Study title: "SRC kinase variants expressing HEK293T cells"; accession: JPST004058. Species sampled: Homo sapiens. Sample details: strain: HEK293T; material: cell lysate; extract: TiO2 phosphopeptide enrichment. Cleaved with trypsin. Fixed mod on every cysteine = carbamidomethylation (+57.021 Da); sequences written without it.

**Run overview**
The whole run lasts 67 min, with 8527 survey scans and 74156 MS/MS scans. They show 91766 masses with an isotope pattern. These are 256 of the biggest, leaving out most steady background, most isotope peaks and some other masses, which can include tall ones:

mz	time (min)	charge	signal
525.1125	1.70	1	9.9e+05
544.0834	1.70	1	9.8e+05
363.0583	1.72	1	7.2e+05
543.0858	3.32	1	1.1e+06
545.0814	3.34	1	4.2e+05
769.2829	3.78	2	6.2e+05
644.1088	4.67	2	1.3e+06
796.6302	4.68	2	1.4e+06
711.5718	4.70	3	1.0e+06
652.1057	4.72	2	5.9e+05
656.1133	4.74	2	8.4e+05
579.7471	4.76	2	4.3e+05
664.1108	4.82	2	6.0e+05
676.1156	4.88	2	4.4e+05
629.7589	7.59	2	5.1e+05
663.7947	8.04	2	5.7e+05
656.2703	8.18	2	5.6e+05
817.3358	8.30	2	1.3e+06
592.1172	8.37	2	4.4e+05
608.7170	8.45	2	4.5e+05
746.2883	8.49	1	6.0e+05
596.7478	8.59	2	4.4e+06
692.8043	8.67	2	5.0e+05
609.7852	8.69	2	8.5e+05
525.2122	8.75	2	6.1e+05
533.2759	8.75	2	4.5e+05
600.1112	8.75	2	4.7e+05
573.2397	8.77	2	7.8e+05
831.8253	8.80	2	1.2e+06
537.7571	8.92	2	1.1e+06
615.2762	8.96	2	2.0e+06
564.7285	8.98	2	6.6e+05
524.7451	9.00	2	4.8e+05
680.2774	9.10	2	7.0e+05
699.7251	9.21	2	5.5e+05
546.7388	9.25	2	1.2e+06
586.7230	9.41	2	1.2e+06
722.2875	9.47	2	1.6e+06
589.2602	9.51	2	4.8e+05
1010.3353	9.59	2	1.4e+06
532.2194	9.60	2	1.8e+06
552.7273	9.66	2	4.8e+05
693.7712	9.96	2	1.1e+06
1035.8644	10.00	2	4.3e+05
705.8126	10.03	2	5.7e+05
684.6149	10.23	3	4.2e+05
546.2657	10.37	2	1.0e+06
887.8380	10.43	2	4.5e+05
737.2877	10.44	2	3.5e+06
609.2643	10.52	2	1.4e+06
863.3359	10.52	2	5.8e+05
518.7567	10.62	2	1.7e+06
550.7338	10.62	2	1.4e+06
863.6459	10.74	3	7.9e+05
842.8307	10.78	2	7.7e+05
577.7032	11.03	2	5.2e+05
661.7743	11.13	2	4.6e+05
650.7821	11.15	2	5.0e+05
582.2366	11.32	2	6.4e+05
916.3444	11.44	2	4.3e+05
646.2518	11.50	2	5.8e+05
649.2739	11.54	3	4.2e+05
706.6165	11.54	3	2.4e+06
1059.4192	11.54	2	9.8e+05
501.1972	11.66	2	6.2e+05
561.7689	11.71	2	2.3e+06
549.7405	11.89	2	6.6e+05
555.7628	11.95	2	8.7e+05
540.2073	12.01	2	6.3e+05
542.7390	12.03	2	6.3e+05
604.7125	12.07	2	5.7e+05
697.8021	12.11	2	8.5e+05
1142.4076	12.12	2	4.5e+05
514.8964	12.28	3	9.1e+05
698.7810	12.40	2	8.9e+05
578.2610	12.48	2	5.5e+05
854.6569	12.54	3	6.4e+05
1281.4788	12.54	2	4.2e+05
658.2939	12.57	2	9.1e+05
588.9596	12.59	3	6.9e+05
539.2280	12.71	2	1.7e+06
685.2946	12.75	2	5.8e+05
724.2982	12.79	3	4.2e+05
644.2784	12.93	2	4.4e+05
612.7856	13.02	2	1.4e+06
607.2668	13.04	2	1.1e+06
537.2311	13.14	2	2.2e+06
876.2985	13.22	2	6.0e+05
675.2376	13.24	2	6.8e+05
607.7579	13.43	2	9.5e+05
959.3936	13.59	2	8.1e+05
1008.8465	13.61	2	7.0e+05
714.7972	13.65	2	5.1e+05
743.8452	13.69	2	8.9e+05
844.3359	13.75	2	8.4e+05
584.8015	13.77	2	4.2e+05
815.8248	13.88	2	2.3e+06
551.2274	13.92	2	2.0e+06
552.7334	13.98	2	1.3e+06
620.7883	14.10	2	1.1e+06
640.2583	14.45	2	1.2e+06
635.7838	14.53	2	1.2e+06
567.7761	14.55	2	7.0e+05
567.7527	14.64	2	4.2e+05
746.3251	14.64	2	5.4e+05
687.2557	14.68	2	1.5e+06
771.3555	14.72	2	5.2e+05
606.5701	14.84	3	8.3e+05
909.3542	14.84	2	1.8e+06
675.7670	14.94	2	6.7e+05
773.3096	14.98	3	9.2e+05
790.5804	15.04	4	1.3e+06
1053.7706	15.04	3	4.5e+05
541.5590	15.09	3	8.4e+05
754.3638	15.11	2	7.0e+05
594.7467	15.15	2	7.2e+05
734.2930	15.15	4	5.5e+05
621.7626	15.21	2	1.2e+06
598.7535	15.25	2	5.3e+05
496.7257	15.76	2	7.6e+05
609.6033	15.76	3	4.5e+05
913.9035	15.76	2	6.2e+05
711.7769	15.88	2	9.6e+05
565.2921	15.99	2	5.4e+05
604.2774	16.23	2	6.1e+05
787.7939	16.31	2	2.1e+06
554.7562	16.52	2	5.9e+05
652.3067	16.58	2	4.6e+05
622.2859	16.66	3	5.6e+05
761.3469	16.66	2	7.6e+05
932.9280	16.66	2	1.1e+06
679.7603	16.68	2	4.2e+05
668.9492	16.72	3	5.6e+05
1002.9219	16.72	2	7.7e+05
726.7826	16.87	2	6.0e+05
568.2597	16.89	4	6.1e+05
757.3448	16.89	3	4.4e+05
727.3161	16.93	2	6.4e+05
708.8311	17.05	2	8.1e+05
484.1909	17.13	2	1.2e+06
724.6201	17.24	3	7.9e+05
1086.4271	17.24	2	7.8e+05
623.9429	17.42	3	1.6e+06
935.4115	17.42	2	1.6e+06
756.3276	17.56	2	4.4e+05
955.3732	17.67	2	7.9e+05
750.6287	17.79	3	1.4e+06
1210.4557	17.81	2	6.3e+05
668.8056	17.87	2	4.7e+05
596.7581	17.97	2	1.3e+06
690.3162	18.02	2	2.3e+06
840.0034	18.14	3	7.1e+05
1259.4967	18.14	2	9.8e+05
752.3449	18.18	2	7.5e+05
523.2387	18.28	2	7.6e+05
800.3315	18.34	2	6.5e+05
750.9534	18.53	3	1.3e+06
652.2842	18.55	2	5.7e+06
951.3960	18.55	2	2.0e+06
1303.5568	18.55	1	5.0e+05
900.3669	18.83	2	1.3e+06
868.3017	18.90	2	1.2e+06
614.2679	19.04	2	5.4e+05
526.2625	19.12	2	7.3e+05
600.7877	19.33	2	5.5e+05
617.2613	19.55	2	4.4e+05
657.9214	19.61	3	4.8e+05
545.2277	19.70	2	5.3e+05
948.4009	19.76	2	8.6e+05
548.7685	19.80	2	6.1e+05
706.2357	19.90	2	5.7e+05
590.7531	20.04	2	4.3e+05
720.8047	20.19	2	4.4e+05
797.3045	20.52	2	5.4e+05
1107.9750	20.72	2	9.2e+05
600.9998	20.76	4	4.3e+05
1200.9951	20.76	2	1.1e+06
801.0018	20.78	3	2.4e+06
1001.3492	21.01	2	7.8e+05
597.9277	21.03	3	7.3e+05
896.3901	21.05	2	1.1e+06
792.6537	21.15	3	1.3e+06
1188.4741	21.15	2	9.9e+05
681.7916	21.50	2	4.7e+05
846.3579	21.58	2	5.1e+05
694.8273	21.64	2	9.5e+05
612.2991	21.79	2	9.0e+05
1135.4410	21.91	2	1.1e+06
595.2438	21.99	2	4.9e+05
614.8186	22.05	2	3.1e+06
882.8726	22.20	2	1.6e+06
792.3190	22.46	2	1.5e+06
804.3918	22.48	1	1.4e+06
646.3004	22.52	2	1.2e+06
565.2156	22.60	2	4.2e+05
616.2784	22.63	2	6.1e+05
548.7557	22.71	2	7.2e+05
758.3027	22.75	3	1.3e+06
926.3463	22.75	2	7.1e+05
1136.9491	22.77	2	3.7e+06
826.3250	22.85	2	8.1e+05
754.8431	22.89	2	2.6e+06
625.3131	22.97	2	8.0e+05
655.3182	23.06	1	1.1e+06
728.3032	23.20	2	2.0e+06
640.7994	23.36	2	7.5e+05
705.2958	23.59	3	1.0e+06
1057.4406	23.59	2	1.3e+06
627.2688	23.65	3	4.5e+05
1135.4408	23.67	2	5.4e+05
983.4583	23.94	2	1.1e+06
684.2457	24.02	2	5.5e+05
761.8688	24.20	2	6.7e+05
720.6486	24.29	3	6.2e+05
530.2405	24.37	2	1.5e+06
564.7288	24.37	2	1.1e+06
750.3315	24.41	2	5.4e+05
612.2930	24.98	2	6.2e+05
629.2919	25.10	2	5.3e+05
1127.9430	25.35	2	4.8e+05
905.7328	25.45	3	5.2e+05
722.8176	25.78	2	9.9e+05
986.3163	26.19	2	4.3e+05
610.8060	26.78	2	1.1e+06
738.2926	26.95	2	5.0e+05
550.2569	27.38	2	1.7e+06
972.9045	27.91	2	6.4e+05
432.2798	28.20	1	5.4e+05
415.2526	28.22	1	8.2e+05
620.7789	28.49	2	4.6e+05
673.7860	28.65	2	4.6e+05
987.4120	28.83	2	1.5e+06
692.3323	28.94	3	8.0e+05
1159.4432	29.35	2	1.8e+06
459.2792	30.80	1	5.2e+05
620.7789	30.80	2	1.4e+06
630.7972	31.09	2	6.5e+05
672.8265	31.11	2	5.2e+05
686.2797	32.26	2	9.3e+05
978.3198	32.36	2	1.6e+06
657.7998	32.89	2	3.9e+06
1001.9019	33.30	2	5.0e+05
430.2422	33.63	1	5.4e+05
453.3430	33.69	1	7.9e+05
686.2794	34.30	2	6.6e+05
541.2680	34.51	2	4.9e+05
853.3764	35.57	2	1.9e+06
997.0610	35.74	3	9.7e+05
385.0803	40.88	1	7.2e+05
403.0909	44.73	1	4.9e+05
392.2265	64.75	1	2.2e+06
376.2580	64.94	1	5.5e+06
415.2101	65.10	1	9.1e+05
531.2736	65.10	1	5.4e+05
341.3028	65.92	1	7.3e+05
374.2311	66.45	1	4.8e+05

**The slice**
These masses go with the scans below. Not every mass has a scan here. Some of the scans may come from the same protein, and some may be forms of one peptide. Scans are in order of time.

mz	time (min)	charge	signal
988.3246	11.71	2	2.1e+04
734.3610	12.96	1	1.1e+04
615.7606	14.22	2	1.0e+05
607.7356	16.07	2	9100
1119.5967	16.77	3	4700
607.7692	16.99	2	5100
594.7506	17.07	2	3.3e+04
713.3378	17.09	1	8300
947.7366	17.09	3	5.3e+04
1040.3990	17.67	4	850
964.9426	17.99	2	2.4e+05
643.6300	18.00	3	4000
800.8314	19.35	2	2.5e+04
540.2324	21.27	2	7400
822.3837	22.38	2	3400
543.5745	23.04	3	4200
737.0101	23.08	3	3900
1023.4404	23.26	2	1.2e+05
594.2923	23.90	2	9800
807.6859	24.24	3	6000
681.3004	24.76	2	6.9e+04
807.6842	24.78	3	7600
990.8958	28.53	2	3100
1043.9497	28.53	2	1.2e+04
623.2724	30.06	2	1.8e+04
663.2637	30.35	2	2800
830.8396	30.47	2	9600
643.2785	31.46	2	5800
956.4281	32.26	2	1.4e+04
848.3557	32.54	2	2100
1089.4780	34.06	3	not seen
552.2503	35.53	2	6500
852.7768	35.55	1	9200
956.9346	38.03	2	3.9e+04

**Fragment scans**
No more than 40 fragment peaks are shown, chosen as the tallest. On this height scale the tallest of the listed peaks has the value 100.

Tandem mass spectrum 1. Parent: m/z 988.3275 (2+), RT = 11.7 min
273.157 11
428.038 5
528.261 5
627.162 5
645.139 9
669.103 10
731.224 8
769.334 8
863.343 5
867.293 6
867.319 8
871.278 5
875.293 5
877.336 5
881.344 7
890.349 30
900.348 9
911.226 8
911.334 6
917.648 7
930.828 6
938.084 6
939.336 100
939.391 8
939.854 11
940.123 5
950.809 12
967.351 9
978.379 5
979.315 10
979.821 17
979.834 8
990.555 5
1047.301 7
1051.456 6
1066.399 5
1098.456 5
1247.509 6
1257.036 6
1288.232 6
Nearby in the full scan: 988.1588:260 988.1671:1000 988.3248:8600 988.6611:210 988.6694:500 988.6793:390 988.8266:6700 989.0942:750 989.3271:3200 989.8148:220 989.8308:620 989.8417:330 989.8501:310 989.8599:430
Sequence: KFDHESS(+79.97)PGT(+79.97)DEDKS(+79.97)G
Certainty: tentative, 60%
Other contenders: KFDHES(+79.97)SPGT(+79.97)DEDKS(+79.97)G (speculative, 20%); KFDHES(+79.97)S(+79.97)PGTDEDKS(+79.97)G (speculative, 5%)
Same sequence; the site is what is uncertain.
From: Peptidyl-prolyl cis-trans isomerase G (PPIG, Q13427)
Interpreted peaks (first sequence):
- y3-H3PO4, 273.157
- b4, 528.261
- b14^2+, 867.319
- y15-H3PO4^2+, 875.293
- y7, 911.226
- b7, 911.334
- precursor-H3PO4^2+, 939.336
- b15^2+, 950.809
- y9-H3PO4, 967.351
- precursor-H2O^2+, 979.315
- precursor-NH3^2+, 979.821
- y9-H2O, 1047.301

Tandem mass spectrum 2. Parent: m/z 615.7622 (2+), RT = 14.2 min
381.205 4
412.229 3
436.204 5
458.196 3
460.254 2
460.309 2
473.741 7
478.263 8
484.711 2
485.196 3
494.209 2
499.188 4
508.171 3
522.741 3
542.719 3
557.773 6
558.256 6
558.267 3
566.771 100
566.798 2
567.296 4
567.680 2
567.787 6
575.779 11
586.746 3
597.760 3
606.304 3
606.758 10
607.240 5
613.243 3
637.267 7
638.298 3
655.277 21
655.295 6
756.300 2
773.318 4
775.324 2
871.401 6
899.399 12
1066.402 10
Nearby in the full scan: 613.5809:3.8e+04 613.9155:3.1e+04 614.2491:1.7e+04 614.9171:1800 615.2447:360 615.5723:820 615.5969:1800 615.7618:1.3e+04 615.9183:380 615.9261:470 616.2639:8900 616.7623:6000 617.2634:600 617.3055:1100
Sequence: ADRDQS(+79.97)PFSK
Certainty: firm, 99%
From: Peptidyl-prolyl cis-trans isomerase G (PPIG, Q13427)
Interpreted peaks:
- b4, 458.196
- y4-H2O, 460.254
- y8-H3PO4^2+, 473.741
- y4, 478.263
- b8^2+, 499.188
- precursor-H3PO4^2+, 566.771
- precursor-H2O^2+, 606.758
- precursor-NH3^2+, 607.240
- b6-H3PO4, 655.277
- y6, 773.318
- b8-H3PO4, 899.399
- b9-H2O, 1066.402

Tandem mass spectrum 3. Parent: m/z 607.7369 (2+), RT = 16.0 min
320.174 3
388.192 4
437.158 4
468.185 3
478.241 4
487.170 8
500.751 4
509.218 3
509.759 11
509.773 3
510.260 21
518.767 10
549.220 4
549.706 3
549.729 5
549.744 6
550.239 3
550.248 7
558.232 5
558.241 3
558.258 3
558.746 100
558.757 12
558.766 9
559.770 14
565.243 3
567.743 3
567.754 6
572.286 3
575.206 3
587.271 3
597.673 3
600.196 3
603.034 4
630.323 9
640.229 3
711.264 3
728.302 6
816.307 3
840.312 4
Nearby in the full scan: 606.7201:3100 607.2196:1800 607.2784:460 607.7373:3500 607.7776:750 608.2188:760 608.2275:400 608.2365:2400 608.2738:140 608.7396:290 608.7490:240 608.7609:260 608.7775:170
Sequence: YRS(+79.97)PYS(+79.97)GPK
Certainty: good, 85%
Other contenders: Y(+79.97)RSPYS(+79.97)GPK (speculative, 10%)
Same sequence; the site is what is uncertain.
From: RNA-binding protein 39 (RBM39, Q14498)
Interpreted peaks (first sequence):
- b2, 320.174
- y4, 468.185
- b3, 487.170
- precursor-H3PO4^2+, 558.746
- y6-H3PO4, 630.323
- y6-NH3, 711.264
- y6, 728.302
- b6-H3PO4, 816.307

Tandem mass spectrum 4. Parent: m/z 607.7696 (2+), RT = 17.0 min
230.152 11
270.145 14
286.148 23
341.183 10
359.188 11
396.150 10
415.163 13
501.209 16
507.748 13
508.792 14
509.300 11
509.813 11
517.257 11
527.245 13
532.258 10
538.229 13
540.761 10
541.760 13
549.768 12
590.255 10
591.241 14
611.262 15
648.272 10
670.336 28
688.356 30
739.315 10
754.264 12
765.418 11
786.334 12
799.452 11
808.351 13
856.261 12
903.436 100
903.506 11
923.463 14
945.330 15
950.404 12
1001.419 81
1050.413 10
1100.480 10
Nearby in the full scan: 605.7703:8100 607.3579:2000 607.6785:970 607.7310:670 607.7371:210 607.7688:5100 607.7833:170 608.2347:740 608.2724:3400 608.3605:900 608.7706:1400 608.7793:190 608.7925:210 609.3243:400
Sequence: NVSQESLET(+79.97)K
Certainty: tentative, 60%
Other contenders: NVSQES(+79.97)LETK (speculative, 35%)
Same sequence; the site is what is uncertain.
From: Telomere-associated protein RIF1 (RIF1, Q5UIP0)
Interpreted peaks (first sequence):
- y2-H3PO4, 230.152
- y3-H3PO4, 359.188
- y8^2+, 501.209
- y6-H3PO4, 688.356
- y6, 786.334
- y8-H3PO4, 903.436
- y8, 1001.419
- b9-H2O, 1050.413
- y9, 1100.480

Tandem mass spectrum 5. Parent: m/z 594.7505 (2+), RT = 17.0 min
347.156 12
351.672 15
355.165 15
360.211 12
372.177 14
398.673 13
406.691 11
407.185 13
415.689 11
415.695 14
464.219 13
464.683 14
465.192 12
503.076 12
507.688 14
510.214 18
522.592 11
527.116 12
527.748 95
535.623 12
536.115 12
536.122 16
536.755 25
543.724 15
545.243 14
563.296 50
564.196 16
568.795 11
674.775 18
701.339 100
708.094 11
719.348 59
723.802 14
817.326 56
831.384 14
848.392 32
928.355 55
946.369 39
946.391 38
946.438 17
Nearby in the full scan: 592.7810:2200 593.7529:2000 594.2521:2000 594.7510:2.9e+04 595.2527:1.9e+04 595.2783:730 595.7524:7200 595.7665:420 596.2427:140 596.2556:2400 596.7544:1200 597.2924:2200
Sequence: EIESS(+79.97)PQYR
Certainty: good, 85%
Other contenders: EIES(+79.97)SPQYR (speculative, 5%)
Same sequence; the site is what is uncertain.
From: Ataxin-2-like protein (ATXN2L, Q8WWM7)
Interpreted peaks (first sequence):
- b3, 372.177
- y7-H2O^2+, 464.683
- y4, 563.296
- y6-H3PO4, 719.348
- y6, 817.326
- y7-H3PO4, 848.392
- y7-H2O, 928.355
- y7, 946.369

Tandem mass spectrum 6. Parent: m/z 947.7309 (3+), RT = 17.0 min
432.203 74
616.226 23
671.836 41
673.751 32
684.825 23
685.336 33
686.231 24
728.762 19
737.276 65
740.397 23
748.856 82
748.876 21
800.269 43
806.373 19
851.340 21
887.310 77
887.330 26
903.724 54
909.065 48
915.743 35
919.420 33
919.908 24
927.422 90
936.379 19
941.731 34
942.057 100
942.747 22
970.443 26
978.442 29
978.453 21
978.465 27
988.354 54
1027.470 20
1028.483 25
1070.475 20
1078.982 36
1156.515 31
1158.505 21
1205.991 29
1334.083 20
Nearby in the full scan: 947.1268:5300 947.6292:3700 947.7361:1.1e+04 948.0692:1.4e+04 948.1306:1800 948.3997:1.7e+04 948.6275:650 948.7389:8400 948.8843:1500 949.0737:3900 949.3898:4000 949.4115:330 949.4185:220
Sequence: RQLQEDQENNLQDNQTSNSS(+79.97)PCR
Certainty: fair, 75%
Other contenders: RQLQEDQENNLQDNQTSNS(+79.97)SPCR (speculative, 10%)
Same sequence; the site is what is uncertain.
From: PHD finger protein 3 (PHF3, Q92576)
Interpreted peaks (first sequence):
- y3, 432.203
- b11^2+, 684.825
- y5, 686.231
- y12-NH3^2+, 728.762
- y12^2+, 737.276
- b12^2+, 748.856
- y6, 800.269
- b13^2+, 806.373
- y7, 887.310
- b15^2+, 927.422
- precursor-H2O^3+, 941.731
- precursor-NH3^3+, 942.057
- y8, 988.354
- b8, 1027.470
- b20-H3PO4^2+, 1156.515

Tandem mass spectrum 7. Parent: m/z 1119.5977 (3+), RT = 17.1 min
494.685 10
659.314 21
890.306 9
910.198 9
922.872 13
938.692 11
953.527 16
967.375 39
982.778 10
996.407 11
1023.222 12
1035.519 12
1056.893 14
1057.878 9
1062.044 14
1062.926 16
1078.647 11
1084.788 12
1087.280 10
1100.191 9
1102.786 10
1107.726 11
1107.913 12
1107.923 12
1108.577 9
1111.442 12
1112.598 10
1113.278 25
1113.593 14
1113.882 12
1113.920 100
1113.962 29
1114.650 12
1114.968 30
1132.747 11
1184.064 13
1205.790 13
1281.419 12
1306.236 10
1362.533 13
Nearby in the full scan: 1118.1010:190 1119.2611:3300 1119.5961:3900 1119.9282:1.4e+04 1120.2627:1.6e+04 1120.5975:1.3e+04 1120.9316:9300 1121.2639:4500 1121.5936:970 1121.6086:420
Sequence: LMTLY(+79.97)LFANNLSALPTEALAPLRALQYLR
Certainty: speculative, 20%
Other contenders: LMTLYLFANNLSALPTEALAPLRALQY(+79.97)LR (speculative, 15%)
Same sequence; the site is what is uncertain.
From: Reticulon-4 receptor (RTN4R, Q9BZR6), if the peptide is right
Interpreted peaks (first sequence):
- precursor-H2O^3+, 1113.593
- precursor-NH3^3+, 1113.920

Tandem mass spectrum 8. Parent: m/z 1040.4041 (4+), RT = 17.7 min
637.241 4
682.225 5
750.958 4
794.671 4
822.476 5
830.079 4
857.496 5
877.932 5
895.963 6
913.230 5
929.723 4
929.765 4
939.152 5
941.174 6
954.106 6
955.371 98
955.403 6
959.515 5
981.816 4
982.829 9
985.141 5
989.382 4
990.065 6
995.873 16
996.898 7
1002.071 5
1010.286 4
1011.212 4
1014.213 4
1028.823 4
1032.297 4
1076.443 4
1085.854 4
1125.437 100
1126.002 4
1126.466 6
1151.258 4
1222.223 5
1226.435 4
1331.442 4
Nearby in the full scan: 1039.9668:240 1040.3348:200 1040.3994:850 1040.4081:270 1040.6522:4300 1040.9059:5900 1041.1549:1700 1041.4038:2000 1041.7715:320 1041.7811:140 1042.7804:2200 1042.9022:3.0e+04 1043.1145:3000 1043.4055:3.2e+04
Sequence: no peptide assigned

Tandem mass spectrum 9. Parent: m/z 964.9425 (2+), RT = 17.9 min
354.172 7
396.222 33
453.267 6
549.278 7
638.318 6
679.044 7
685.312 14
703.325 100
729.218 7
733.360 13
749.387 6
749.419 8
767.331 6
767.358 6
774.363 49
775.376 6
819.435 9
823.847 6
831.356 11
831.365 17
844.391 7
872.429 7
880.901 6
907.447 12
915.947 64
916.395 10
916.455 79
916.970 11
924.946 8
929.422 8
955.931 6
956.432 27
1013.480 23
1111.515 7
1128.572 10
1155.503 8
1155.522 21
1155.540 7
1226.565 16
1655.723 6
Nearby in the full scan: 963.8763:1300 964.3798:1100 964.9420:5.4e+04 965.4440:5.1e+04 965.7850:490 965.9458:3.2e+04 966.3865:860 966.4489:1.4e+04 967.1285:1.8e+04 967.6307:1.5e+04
Sequence: APVQPQQS(+79.97)PAAAPGGTDEK
Certainty: firm, 99%
From: 26S proteasome non-ATPase regulatory subunit 2 (PSMD2, Q13200)
Interpreted peaks:
- b4, 396.222
- y7-H2O, 685.312
- y7, 703.325
- b7, 749.387
- y15^2+, 767.331
- y8, 774.363
- y16^2+, 831.365
- y17^2+, 880.901
- precursor-H3PO4^2+, 915.947
- b8, 916.395
- y10, 916.455
- y18^2+, 929.422
- precursor-H2O^2+, 955.931
- precursor-NH3^2+, 956.432
- y11, 1013.480
- b12-H3PO4, 1128.572
- b11, 1155.522
- b12, 1226.565

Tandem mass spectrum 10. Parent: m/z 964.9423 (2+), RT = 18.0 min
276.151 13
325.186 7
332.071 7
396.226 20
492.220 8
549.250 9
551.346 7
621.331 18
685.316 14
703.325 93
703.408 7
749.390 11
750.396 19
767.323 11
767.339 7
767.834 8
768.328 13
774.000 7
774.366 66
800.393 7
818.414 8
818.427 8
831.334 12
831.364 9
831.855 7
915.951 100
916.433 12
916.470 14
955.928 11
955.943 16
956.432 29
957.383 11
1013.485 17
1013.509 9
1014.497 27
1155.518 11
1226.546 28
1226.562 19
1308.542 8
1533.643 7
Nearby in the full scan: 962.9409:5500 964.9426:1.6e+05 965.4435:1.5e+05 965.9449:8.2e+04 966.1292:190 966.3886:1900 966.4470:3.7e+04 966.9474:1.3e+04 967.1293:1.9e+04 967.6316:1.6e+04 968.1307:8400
Same precursor as scan 9 and at about the same time. The peaks in common include that scan's b7, b11, b12, y7, y8, y11, y15^2+ and y16^2+.
Sequence: APVQPQQS(+79.97)PAAAPGGTDEK
Certainty: firm, 99%
From: 26S proteasome non-ATPase regulatory subunit 2 (PSMD2, Q13200)
Interpreted peaks:
- y2, 276.151
- int(PVQ), 325.186
- b4, 396.226
- y5, 549.250
- b6, 621.331
- y7-H2O, 685.316
- y7, 703.325
- b7, 749.390
- y15^2+, 767.339
- y15^2+ 13C, 767.834
- y8, 774.366
- b8-H3PO4, 818.414
- y16^2+, 831.364
- precursor-H3PO4^2+, 915.951
- y10, 916.433
- precursor-H2O^2+, 955.943
- precursor-NH3^2+, 956.432
- y11, 1013.485
- b11, 1155.518
- b12, 1226.562
- y13, 1308.542
- y15, 1533.643

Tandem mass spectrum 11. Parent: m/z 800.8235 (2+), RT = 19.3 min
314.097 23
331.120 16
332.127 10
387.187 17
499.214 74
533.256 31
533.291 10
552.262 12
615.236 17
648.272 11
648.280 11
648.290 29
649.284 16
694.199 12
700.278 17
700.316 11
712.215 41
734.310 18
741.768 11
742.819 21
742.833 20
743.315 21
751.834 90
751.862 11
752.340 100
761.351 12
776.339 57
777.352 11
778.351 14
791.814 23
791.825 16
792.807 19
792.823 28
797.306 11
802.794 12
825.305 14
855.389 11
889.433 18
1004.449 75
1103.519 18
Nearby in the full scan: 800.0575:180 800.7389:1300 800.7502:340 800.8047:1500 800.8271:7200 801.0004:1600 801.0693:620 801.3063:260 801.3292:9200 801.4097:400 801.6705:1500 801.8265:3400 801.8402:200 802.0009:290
Sequence: SNES(+79.97)VDIQDQEEK
Certainty: good, 90%
Other contenders: S(+79.97)NESVDIQDQEEK (speculative, 5%)
Same sequence; the site is what is uncertain.
From: Telomere-associated protein RIF1 (RIF1, Q5UIP0)
Interpreted peaks (first sequence):
- b3-NH3, 314.097
- b3, 331.120
- y3-H2O, 387.187
- b5-H3PO4, 499.214
- y4, 533.256
- y9^2+, 552.262
- y5, 648.280
- b6-H2O, 694.199
- y11^2+, 700.278
- b6, 712.215
- precursor-H3PO4^2+, 751.834
- precursor-H3PO4^2+ 13C, 752.340
- y6, 776.339
- precursor-H2O^2+, 791.814
- a7, 797.306
- b7, 825.305
- b8-H3PO4, 855.389
- y7, 889.433
- y8, 1004.449
- y9, 1103.519

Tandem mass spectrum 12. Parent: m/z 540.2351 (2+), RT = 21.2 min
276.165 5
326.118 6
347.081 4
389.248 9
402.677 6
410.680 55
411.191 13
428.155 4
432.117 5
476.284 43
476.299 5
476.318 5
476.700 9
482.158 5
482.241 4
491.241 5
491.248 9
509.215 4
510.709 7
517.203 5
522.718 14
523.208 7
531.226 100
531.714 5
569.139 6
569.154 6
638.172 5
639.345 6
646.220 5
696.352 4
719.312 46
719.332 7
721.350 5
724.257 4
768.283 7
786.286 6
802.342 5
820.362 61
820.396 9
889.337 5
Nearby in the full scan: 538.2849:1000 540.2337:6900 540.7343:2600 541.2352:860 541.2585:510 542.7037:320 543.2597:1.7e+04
Sequence: QMTY(+79.97)SLTR
Certainty: firm, 99%
From: Mitochondrial dicarboxylate carrier (SLC25A10, Q9UBX3)
Interpreted peaks:
- y2, 276.165
- y3, 389.248
- y6^2+, 410.680
- int(TY(+79.97)S), 432.117
- y4, 476.284
- precursor-H3PO4^2+, 491.248
- precursor-H2O^2+, 531.226
- precursor-NH3^2+, 531.714
- y5, 719.312
- b6-H2O, 786.286
- y6-H2O, 802.342
- y6, 820.362

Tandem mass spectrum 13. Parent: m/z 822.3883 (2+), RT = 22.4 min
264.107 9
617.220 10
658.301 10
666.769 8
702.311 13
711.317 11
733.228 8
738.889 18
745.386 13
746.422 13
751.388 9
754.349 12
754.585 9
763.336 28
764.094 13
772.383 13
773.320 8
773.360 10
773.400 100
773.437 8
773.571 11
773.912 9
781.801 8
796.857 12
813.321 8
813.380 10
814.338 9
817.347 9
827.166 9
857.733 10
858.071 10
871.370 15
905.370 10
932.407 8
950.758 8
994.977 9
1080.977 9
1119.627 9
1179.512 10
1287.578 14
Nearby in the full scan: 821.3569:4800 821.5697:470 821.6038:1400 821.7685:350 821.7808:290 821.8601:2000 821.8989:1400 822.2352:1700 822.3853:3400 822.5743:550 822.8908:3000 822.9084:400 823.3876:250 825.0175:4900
Sequence: S(+79.97)TQESLTAGGTDLKR
Certainty: tentative, 50%
From: Leucine-rich repeat-containing protein 41 (LRRC41, Q15345), if the peptide is right
Interpreted peaks:
- y14^2+, 738.889
- y7, 746.422
- precursor-H3PO4^2+, 773.400
- precursor-H2O^2+, 813.380

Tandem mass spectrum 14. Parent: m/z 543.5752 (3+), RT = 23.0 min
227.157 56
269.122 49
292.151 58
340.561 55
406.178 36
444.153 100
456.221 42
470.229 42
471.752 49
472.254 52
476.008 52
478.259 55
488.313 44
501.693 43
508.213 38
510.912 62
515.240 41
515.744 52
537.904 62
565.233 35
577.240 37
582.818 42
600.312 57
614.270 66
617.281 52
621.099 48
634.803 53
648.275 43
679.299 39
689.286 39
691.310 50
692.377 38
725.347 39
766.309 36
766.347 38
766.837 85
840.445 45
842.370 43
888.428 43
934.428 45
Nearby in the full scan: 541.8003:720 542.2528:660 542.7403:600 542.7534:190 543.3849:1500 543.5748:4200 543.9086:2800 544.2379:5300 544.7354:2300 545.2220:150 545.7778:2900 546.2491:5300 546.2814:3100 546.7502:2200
Sequence: VY(+79.97)TVGPDYAHAEAR
Certainty: tentative, 40%
Other contenders: VYT(+79.97)VGPDYAHAEAR (speculative, 15%)
Same sequence; the site is what is uncertain.
From: Inositol hexakisphosphate and diphosphoinositol-pentakisphosphate kinase 2 (PPIP5K2, O43314) (or a close relative), if the peptide is right
Interpreted peaks (first sequence):
- y5^2+, 292.151
- b3, 444.153
- precursor-H3PO4^3+, 510.912
- y9^2+, 515.240
- y9^2+ 13C, 515.744
- precursor-NH3^3+, 537.904
- y12-H2O^2+, 634.803

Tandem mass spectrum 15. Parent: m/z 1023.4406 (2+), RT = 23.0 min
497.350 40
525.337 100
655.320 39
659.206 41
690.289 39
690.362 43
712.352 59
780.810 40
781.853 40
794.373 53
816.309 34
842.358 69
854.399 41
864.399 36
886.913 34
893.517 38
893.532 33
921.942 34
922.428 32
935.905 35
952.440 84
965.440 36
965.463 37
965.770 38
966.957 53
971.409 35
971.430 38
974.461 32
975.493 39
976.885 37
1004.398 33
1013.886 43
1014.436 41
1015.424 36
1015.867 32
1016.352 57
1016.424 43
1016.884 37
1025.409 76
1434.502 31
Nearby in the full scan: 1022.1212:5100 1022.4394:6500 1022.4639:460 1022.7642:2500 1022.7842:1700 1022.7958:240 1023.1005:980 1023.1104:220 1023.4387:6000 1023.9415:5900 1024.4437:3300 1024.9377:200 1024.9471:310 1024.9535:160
Sequence: KPVTVSPTT(+79.97)PTS(+79.97)PTEGEAS
Certainty: tentative, 55%
Other contenders: KPVTVSPT(+79.97)TPTS(+79.97)PTEGEAS (speculative, 10%); KPVTVS(+79.97)PTTPTS(+79.97)PTEGEAS (speculative, 10%); KPVTVSPTT(+79.97)PT(+79.97)SPTEGEAS (speculative, 5%)
Same sequence; the site is what is uncertain.
From: Cytoplasmic dynein 1 light intermediate chain 1 (DYNC1LI1, Q9Y6G9), if the peptide is right
Interpreted peaks (first sequence):
- b5, 525.337
- y7, 690.289
- b15^2+, 842.358
- b9-H3PO4, 893.517
- b18-H3PO4^2+, 921.942
- precursor-H3PO4^2+, 974.461
- precursor-H2O^2+, 1014.436
- y13, 1434.502

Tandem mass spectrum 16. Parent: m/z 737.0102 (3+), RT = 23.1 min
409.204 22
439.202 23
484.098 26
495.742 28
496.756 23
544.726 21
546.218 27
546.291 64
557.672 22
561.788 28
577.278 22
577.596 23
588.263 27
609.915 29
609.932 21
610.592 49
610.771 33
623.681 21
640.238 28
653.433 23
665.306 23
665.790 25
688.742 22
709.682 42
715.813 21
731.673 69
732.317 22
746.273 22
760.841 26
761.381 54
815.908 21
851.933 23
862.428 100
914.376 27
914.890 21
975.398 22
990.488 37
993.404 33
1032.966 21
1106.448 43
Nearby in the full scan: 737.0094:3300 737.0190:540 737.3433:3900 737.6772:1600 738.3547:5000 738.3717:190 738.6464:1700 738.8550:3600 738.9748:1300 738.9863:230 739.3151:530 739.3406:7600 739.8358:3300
Sequence: VAQNS(+79.97)PSVENIQTSQAEQAK
Certainty: fair, 65%
Other contenders: VAQNSPS(+79.97)VENIQTSQAEQAK (speculative, 25%)
Same sequence; the site is what is uncertain.
From: PHD finger protein 3 (PHF3, Q92576)
Interpreted peaks (first sequence):
- y9^2+, 495.742
- y5, 546.291
- y7, 761.381
- y8, 862.428
- b9-NH3, 975.398
- y9, 990.488
- b10, 1106.448

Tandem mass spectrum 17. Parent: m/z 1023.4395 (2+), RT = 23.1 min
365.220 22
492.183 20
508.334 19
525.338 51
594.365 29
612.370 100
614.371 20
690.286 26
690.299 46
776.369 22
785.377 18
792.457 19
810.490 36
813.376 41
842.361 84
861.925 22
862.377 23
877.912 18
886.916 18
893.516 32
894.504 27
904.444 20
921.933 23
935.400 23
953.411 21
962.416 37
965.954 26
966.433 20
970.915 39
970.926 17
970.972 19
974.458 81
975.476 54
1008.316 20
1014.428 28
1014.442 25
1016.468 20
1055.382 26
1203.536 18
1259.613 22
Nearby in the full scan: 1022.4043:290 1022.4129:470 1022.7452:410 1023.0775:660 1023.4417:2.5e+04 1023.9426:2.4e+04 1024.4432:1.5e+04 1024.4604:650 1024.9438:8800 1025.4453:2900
Sequence: KPVTVSPTT(+79.97)PTS(+79.97)PTEGEAS
Certainty: tentative, 60%
Other contenders: KPVTVSPT(+79.97)TPTS(+79.97)PTEGEAS (speculative, 15%)
Same sequence; the site is what is uncertain.
From: Cytoplasmic dynein 1 light intermediate chain 1 (DYNC1LI1, Q9Y6G9), if the peptide is right
Interpreted peaks (first sequence):
- b5, 525.338
- b6-H2O, 594.365
- b6, 612.370
- y7, 690.299
- b8-H2O, 792.457
- b15^2+, 842.361
- b16-NH3^2+, 862.377
- b9-H3PO4, 893.516
- b18-H3PO4^2+, 921.933
- b17^2+, 935.400
- b18-NH3^2+, 962.416
- b18^2+, 970.915
- precursor-H3PO4^2+, 974.458
- precursor-H2O^2+, 1014.428
- y10, 1055.382

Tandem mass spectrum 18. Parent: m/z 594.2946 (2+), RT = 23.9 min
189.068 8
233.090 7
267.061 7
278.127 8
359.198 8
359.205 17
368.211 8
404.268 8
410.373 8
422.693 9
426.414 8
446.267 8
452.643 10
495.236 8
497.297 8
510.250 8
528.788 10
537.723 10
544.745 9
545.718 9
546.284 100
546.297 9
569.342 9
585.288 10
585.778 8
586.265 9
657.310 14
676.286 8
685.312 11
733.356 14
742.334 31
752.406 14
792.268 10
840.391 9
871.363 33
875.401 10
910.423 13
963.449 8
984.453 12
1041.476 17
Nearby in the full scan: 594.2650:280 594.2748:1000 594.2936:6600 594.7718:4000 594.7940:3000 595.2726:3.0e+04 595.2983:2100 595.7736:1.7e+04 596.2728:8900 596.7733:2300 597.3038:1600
Sequence: RY(+79.97)TAIGELGK
Certainty: firm, 99%
From: Pseudouridylate synthase TRUB1 (TRUB1, Q8WWH5)
Interpreted peaks:
- y4, 446.267
- precursor-H2O^2+, 585.288
- precursor-NH3^2+, 585.778
- a5, 657.310
- b5, 685.312
- b6, 742.334
- b7, 871.363
- b8, 984.453
- b9, 1041.476

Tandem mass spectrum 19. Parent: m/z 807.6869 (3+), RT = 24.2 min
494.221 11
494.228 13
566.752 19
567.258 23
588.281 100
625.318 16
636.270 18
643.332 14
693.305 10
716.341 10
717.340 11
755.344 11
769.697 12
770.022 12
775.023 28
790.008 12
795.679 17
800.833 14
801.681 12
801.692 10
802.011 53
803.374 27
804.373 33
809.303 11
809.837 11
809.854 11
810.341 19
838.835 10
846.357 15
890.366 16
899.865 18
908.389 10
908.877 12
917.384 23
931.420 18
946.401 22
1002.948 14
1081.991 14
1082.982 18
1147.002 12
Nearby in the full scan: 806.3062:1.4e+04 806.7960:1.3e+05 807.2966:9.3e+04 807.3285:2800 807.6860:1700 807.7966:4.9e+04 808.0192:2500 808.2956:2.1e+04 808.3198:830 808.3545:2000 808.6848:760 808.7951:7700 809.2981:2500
Sequence: EEASLLSHS(+79.97)PGTSNQSQPCSPK
Certainty: tentative, 55%
Other contenders: EEASLLSHSPGTS(+79.97)NQSQPCSPK (speculative, 20%); EEASLLSHSPGT(+79.97)SNQSQPCSPK (speculative, 10%)
Same sequence; the site is what is uncertain.
From: mRNA (2'-O-methyladenosine-N(6)-)-methyltransferase (PCIF1, Q9H4Z3)
Interpreted peaks (first sequence):
- y10^2+, 566.752
- y10^2+ 13C, 567.258
- y5, 588.281
- b6-H2O, 625.318
- b12-H2O^2+, 636.270
- b6, 643.332
- y6, 716.341
- precursor-H3PO4^3+, 775.023
- b15-H2O^2+, 800.833
- precursor-H2O^3+, 801.681
- precursor-NH3^3+, 802.011
- y7, 803.374
- b16-H3PO4^2+, 804.373
- b15^2+, 809.837
- b15^2+ 13C, 810.341
- y15^2+, 846.357
- b17-H2O^2+, 908.389
- b17-NH3^2+, 908.877
- b17^2+, 917.384
- y8, 931.420
- y17^2+, 946.401
- y18^2+, 1002.948
- y20^2+, 1081.991

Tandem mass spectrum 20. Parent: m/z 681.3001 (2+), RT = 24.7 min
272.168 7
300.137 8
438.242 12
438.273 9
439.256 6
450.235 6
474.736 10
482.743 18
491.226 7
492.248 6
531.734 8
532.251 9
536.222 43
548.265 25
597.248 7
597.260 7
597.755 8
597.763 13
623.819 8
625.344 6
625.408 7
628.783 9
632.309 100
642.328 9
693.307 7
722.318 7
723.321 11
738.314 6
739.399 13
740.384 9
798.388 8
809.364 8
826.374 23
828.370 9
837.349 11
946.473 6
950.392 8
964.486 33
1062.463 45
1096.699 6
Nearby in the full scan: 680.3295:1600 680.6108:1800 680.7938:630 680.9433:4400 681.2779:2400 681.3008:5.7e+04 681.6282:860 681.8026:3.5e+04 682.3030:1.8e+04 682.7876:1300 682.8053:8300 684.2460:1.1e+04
Sequence: PAMPQDSVPS(+79.97)PR
Certainty: firm, 99%
From: ATP-citrate synthase (ACLY, P53396)
Interpreted peaks:
- y2, 272.168
- b3, 300.137
- y4-H3PO4, 438.242
- y9-H3PO4^2+, 482.743
- y9^2+, 531.734
- y4, 536.222
- y10-H3PO4^2+, 548.265
- y10^2+, 597.260
- precursor-H3PO4^2+, 632.309
- y6, 722.318
- b8, 826.374
- y7, 837.349
- y9-H3PO4, 964.486
- y9, 1062.463

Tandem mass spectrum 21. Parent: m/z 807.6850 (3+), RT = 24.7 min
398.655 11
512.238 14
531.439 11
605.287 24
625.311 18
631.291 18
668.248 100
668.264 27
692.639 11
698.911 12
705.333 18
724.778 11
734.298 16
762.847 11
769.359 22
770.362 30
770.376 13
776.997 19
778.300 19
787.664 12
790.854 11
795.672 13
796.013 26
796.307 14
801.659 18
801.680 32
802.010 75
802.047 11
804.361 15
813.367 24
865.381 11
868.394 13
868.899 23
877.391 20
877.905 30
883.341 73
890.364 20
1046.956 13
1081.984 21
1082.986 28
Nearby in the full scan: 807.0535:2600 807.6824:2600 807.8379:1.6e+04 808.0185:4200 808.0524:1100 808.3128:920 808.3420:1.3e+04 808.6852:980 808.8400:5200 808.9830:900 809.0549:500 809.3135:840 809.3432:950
Sequence: EEASLLSHSPGTSNQSQPCS(+79.97)PK
Certainty: fair, 80%
From: mRNA (2'-O-methyladenosine-N(6)-)-methyltransferase (PCIF1, Q9H4Z3), if the peptide is right
Interpreted peaks:
- y6^2+, 398.655
- b5-H2O, 512.238
- b12^2+, 605.287
- b6-H2O, 625.311
- y5, 668.248
- y13^2+, 734.298
- y6-H2O, 778.300
- y6, 796.307
- precursor-H2O^3+, 801.680
- precursor-NH3^3+, 802.010
- b16-H2O^2+, 804.361
- b16^2+, 813.367
- b17-H2O^2+, 868.394
- b17-NH3^2+, 868.899
- b17^2+, 877.391
- y7, 883.341
- y20^2+, 1081.984

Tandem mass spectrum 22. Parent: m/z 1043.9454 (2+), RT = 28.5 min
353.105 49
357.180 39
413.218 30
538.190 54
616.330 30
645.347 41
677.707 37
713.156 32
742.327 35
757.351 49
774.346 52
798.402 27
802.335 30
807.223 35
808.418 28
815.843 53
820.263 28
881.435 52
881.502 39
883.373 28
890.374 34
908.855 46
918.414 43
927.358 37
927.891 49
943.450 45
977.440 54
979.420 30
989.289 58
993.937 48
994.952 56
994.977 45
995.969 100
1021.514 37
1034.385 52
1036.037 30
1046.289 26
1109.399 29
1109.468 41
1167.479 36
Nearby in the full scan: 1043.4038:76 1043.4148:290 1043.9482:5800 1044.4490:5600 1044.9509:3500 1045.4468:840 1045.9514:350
Sequence: TPASTPVSGT(+79.97)PQAS(+79.97)PMIER
Certainty: speculative, 30%
Other contenders: TPASTPVS(+79.97)GTPQAS(+79.97)PMIER (speculative, 20%); T(+79.97)PASTPVSGTPQAS(+79.97)PMIER (speculative, 15%); TPAST(+79.97)PVSGTPQAS(+79.97)PMIER (speculative, 15%)
Same sequence; the site is what is uncertain.
From: BAR/IMD domain-containing adapter protein 2-like 1 (BAIAP2L1, Q9UHR4)
Interpreted peaks (first sequence):
- b4, 357.180
- y5, 645.347
- b9, 798.402
- b10-H3PO4, 881.435
- y7, 883.373
- b10, 979.420
- precursor-H3PO4^2+, 994.952

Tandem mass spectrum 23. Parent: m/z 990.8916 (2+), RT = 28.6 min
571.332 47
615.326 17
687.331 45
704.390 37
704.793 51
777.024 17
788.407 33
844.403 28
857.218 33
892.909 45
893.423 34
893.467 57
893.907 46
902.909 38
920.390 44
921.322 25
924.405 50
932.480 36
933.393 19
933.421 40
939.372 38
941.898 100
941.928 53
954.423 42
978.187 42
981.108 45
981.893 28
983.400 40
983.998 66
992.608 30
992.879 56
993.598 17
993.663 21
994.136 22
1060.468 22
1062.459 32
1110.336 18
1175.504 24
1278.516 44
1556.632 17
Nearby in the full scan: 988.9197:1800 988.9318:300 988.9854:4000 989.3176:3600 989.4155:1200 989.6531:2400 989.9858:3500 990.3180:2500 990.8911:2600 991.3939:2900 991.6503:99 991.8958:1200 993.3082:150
Sequence: RTS(+79.97)S(+79.97)TLDSEGTFNSYR
Certainty: speculative, 35%
Other contenders: RTS(+79.97)ST(+79.97)LDSEGTFNSYR (speculative, 15%); RT(+79.97)S(+79.97)STLDSEGTFNSYR (speculative, 10%); RT(+79.97)SS(+79.97)TLDSEGTFNSYR (speculative, 10%)
Same sequence; the site is what is uncertain.
From: TBC1 domain family member 5 (TBC1D5, Q92609), if the peptide is right
Interpreted peaks (first sequence):
- y7, 844.403
- b7, 921.322
- precursor-H3PO4^2+, 941.898
- precursor-H2O^2+, 981.893
- y9, 1060.468
- y10, 1175.504
- y13, 1556.632

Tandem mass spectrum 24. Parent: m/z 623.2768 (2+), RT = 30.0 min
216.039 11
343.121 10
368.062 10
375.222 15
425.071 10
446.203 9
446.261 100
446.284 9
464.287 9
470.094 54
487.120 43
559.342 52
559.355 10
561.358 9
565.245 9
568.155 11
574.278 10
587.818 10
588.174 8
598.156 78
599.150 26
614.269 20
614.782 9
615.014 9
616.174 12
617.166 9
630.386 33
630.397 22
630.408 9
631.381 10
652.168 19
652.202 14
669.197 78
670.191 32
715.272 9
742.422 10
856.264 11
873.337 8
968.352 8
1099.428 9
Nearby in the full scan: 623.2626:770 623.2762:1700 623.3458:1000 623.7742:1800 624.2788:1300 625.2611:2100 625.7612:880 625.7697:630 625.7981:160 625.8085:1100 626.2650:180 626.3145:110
Sequence: EY(+79.97)DQALADLK
Certainty: firm, 99%
From: Peptidyl-prolyl cis-trans isomerase D (PPID, Q08752)
Interpreted peaks:
- imm(Y(ph)), 216.039
- y3, 375.222
- y4, 446.261
- b3-H2O, 470.094
- int(Y(+79.97)DQ), 487.120
- y5, 559.342
- precursor-H3PO4^2+, 574.278
- b4-H2O, 598.156
- b4-NH3, 599.150
- precursor-H2O^2+, 614.269
- b4, 616.174
- y6, 630.386
- b5-H2O, 669.197
- b8-H2O, 968.352
- b9, 1099.428

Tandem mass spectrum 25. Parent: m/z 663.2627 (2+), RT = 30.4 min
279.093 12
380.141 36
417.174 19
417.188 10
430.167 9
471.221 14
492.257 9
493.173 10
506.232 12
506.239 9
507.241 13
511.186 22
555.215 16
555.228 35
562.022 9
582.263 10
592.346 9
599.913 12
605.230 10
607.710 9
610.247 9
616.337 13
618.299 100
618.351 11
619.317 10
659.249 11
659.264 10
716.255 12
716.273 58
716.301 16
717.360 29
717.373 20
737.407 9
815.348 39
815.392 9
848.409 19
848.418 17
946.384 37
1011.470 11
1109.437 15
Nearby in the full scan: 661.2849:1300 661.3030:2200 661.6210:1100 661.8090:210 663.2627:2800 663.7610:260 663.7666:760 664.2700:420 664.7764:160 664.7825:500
Sequence: TDYMVGS(+79.97)YGPR
Certainty: firm, 99%
From: Rho GDP-dissociation inhibitor 1 (ARHGDIA, P52565)
Interpreted peaks:
- b3, 380.141
- y4, 492.257
- b4-H2O, 493.173
- y9-H3PO4^2+, 506.239
- b4, 511.186
- y9^2+, 555.228
- b5, 610.247
- y6-H3PO4, 618.299
- y5, 659.249
- y6, 716.273
- y7-H3PO4, 717.373
- y7, 815.348
- y8-H3PO4, 848.409
- y8, 946.384
- y9-H3PO4, 1011.470
- y9, 1109.437

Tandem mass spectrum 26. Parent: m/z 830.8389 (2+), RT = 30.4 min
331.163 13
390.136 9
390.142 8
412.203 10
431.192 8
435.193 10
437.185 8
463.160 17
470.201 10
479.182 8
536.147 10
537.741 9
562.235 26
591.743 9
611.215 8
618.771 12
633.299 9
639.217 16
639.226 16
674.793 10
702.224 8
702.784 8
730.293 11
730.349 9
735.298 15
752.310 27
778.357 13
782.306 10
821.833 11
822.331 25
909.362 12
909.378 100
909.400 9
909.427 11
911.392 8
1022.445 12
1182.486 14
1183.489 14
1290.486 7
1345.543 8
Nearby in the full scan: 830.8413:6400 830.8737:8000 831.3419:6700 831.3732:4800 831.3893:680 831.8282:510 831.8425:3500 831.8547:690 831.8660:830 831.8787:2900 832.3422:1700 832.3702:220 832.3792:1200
Sequence: NSNYCLPSYTAY(+79.97)K
Certainty: good, 95%
From: Ubiquitin carboxyl-terminal hydrolase 15 (USP15, Q9Y4E8)
Interpreted peaks:
- y2, 390.142
- int(YCL), 437.185
- b4, 479.182
- y4, 562.235
- y9^2+, 591.743
- b5, 639.217
- y11^2+, 730.293
- b6, 752.310
- precursor-H2O^2+, 821.833
- precursor-NH3^2+, 822.331
- y7, 909.378
- y8, 1022.445
- y9, 1182.486
- b10-NH3, 1183.489
- y10, 1345.543

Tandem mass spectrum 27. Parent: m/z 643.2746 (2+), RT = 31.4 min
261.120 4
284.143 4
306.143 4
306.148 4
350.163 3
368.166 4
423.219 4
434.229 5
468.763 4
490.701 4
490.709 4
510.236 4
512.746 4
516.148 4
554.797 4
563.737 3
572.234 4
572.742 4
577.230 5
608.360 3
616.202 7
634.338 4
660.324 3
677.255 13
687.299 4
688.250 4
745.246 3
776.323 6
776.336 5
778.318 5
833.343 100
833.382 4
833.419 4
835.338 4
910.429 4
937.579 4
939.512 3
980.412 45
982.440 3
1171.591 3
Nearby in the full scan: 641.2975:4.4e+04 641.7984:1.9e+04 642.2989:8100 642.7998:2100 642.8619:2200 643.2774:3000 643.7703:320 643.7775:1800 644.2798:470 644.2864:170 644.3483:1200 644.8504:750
Sequence: AAYFGVY(+79.97)DTAK
Certainty: good, 90%
From: ADP/ATP translocase 3 (SLC25A6, P12236) (or a close relative)
Interpreted peaks:
- b3, 306.143
- y4, 434.229
- y8^2+, 490.709
- b5, 510.236
- y9-NH3^2+, 563.737
- y9^2+, 572.234
- y5, 677.255
- y6, 776.323
- y7, 833.343
- y8, 980.412

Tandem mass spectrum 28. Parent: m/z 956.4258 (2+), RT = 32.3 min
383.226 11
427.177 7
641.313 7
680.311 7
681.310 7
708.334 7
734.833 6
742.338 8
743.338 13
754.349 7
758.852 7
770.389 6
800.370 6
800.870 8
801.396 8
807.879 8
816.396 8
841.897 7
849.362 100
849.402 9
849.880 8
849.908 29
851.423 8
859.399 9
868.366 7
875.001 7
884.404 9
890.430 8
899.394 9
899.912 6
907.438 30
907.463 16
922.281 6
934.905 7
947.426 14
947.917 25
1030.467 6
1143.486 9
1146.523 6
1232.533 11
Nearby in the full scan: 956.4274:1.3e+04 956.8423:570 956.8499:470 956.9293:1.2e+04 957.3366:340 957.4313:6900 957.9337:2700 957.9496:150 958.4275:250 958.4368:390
Sequence: LTPAEEENNSFQRLS(+79.97)P
Certainty: good, 90%
From: Metaxin-3 (MTX3, Q5HYI7)
Interpreted peaks:
- b4, 383.226
- b6, 641.313
- y5, 680.311
- b13^2+, 758.852
- y14-H3PO4^2+, 800.370
- y14-H3PO4^2+ 13C, 800.870
- y14^2+, 849.362
- b15-H3PO4^2+, 849.908
- b8, 884.404
- precursor-H3PO4^2+, 907.438
- precursor-H2O^2+, 947.426
- precursor-NH3^2+, 947.917
- b11, 1232.533

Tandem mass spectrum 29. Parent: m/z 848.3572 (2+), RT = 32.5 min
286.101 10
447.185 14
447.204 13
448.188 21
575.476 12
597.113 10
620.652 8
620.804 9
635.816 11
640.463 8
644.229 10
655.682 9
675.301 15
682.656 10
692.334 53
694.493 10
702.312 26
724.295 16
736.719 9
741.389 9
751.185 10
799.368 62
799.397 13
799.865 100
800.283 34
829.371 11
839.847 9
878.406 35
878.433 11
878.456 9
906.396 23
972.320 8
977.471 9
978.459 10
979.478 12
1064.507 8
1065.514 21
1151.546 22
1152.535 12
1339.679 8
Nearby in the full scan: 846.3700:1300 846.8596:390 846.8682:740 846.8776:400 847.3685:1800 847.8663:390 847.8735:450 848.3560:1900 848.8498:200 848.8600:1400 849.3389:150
Sequence: TFS(+79.97)ESSVWSQQSSR
Certainty: fair, 75%
Other contenders: T(+79.97)FSESSVWSQQSSR (speculative, 10%)
Same sequence; the site is what is uncertain.
From: ATP-binding cassette sub-family C member 4 (ABCC4, O15439)
Interpreted peaks (first sequence):
- b4-H3PO4, 447.185
- y6-NH3, 675.301
- y6, 692.334
- y12^2+, 724.295
- precursor-H3PO4^2+, 799.368
- precursor-H3PO4^2+ 13C, 799.865
- b7-H2O, 800.283
- precursor-NH3^2+, 839.847
- y7, 878.406
- b8-H3PO4, 906.396
- y8, 977.471
- y9, 1064.507
- y10, 1151.546

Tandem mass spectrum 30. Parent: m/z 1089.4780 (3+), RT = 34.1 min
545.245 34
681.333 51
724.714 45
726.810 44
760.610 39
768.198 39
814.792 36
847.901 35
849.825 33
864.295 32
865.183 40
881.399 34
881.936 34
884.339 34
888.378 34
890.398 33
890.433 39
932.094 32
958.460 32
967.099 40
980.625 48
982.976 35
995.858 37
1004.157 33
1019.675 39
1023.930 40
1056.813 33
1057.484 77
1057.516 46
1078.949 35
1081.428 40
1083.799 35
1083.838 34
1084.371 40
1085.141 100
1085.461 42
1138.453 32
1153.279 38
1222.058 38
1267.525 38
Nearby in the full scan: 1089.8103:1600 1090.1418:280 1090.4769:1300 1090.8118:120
Sequence: none found

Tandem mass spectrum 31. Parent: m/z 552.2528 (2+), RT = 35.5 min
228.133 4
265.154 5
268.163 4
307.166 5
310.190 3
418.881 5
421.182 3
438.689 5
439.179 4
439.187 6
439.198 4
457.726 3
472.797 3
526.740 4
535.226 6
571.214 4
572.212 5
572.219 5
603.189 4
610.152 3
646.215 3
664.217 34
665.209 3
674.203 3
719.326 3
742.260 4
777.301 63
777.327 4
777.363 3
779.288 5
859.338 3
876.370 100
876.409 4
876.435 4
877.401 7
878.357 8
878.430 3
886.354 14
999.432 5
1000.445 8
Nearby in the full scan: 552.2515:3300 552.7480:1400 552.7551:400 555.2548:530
Sequence: NIVLY(+79.97)DMR
Certainty: firm, 99%
From: DDB1- and CUL4-associated factor 13 (DCAF13, Q9NV06)
Interpreted peaks:
- b2, 228.133
- y3, 421.182
- y6^2+, 438.689
- int(VLY(+79.97)D), 571.214
- int(LY(+79.97)DM), 603.189
- y4, 664.217
- y5, 777.301
- y6-NH3, 859.338
- y6, 876.370

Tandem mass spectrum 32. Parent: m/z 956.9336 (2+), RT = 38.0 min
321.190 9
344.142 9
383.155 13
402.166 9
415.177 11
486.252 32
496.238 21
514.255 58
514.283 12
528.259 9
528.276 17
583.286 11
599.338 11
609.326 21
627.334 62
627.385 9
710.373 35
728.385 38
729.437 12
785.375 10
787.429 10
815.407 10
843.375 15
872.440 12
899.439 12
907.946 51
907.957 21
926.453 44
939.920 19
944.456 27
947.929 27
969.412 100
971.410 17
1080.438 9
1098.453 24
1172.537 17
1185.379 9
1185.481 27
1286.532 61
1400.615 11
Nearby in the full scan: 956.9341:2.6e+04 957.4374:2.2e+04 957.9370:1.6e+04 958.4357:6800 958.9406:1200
Sequence: EVDGLLTSEPMGS(+79.97)PVSSK
Certainty: tentative, 60%
Other contenders: EVDGLLTSEPMGSPVSS(+79.97)K (speculative, 15%); EVDGLLTSEPMGSPVS(+79.97)SK (speculative, 15%)
Same sequence; the site is what is uncertain.
From: Ataxin-2-like protein (ATXN2L, Q8WWM7)
Interpreted peaks (first sequence):
- b3, 344.142
- b4-H2O, 383.155
- a5, 486.252
- b5-H2O, 496.238
- b5, 514.255
- a6, 599.338
- b6-H2O, 609.326
- b6, 627.334
- b7-H2O, 710.373
- b7, 728.385
- y15^2+, 785.375
- b8, 815.407
- precursor-H3PO4^2+, 907.946
- b9-H2O, 926.453
- b9, 944.456
- precursor-H2O^2+, 947.929
- y9, 969.412
- y10-H2O, 1080.438
- y10, 1098.453
- b11, 1172.537
- y11, 1185.481
- y12, 1286.532

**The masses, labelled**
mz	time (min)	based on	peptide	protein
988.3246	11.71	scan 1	KFDHESS(+79.97)PGT(+79.97)DEDKS(+79.97)G (site uncertain)	PPIG
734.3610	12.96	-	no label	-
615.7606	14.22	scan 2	ADRDQS(+79.97)PFSK	PPIG
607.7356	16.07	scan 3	YRS(+79.97)PYS(+79.97)GPK (site uncertain)	RBM39
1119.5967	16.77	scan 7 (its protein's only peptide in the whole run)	LMTLY(+79.97)LFANNLSALPTEALAPLRALQYLR (only a guess)	RTN4R, if the peptide is right (rests on one peptide)
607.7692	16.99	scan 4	NVSQESLET(+79.97)K (site uncertain)	RIF1
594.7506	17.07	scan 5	EIESS(+79.97)PQYR (site uncertain)	ATXN2L
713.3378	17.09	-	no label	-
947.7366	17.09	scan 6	RQLQEDQENNLQDNQTSNSS(+79.97)PCR (site uncertain)	PHF3
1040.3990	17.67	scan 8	no label	-
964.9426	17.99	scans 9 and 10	APVQPQQS(+79.97)PAAAPGGTDEK	PSMD2
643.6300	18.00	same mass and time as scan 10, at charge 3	APVQPQQS(+79.97)PAAAPGGTDEK	PSMD2
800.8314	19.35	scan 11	SNES(+79.97)VDIQDQEEK (site uncertain)	RIF1
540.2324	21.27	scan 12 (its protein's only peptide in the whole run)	QMTY(+79.97)SLTR	SLC25A10 (rests on one peptide)
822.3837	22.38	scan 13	S(+79.97)TQESLTAGGTDLKR (uncertain)	LRRC41, if the peptide is right
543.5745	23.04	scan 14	VY(+79.97)TVGPDYAHAEAR (only a guess)	PPIP5K2 (or a close relative), if the peptide is right
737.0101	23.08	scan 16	VAQNS(+79.97)PSVENIQTSQAEQAK (site uncertain)	PHF3
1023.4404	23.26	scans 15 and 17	KPVTVSPTT(+79.97)PTS(+79.97)PTEGEAS (uncertain)	DYNC1LI1, if the peptide is right
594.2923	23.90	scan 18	RY(+79.97)TAIGELGK	TRUB1
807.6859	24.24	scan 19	EEASLLSHS(+79.97)PGTSNQSQPCSPK (site uncertain)	PCIF1
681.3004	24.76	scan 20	PAMPQDSVPS(+79.97)PR	ACLY
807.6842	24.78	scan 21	EEASLLSHSPGTSNQSQPCS(+79.97)PK (uncertain)	PCIF1, if the peptide is right
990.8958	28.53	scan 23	RTS(+79.97)S(+79.97)TLDSEGTFNSYR (only a guess)	TBC1D5, if the peptide is right
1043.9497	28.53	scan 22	TPASTPVSGT(+79.97)PQAS(+79.97)PMIER (site uncertain)	BAIAP2L1
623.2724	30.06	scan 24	EY(+79.97)DQALADLK	PPID
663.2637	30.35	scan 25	TDYMVGS(+79.97)YGPR	ARHGDIA
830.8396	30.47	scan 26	NSNYCLPSYTAY(+79.97)K	USP15
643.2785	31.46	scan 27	AAYFGVY(+79.97)DTAK	SLC25A6 (or a close relative)
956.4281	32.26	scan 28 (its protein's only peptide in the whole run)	LTPAEEENNSFQRLS(+79.97)P	MTX3 (rests on one peptide)
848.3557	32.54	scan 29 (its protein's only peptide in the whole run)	TFS(+79.97)ESSVWSQQSSR (site uncertain)	ABCC4 (rests on one peptide)
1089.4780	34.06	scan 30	no label	-
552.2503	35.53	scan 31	NIVLY(+79.97)DMR	DCAF13
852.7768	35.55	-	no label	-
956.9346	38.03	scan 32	EVDGLLTSEPMGS(+79.97)PVSSK (site uncertain)	ATXN2L

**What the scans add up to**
- Scans 1 and 2: 2 peptides of Peptidyl-prolyl cis-trans isomerase G (PPIG, Q13427). These scans cover residues 682-691 and 739-754 of its 754 residues.
- Scans 4 and 11: 2 peptides of Telomere-associated protein RIF1 (RIF1, Q5UIP0). These scans cover residues 1576-1588 and 1871-1880 of its 2472 residues.
- Scans 5 and 32: 2 peptides of Ataxin-2-like protein (ATXN2L, Q8WWM7). These scans cover residues 302-310 and 582-599 of its 1075 residues.
- Scans 6 and 16: 2 peptides of PHD finger protein 3 (PHF3, Q92576). These scans cover residues 1595-1617 and 1718-1737 of its 2039 residues.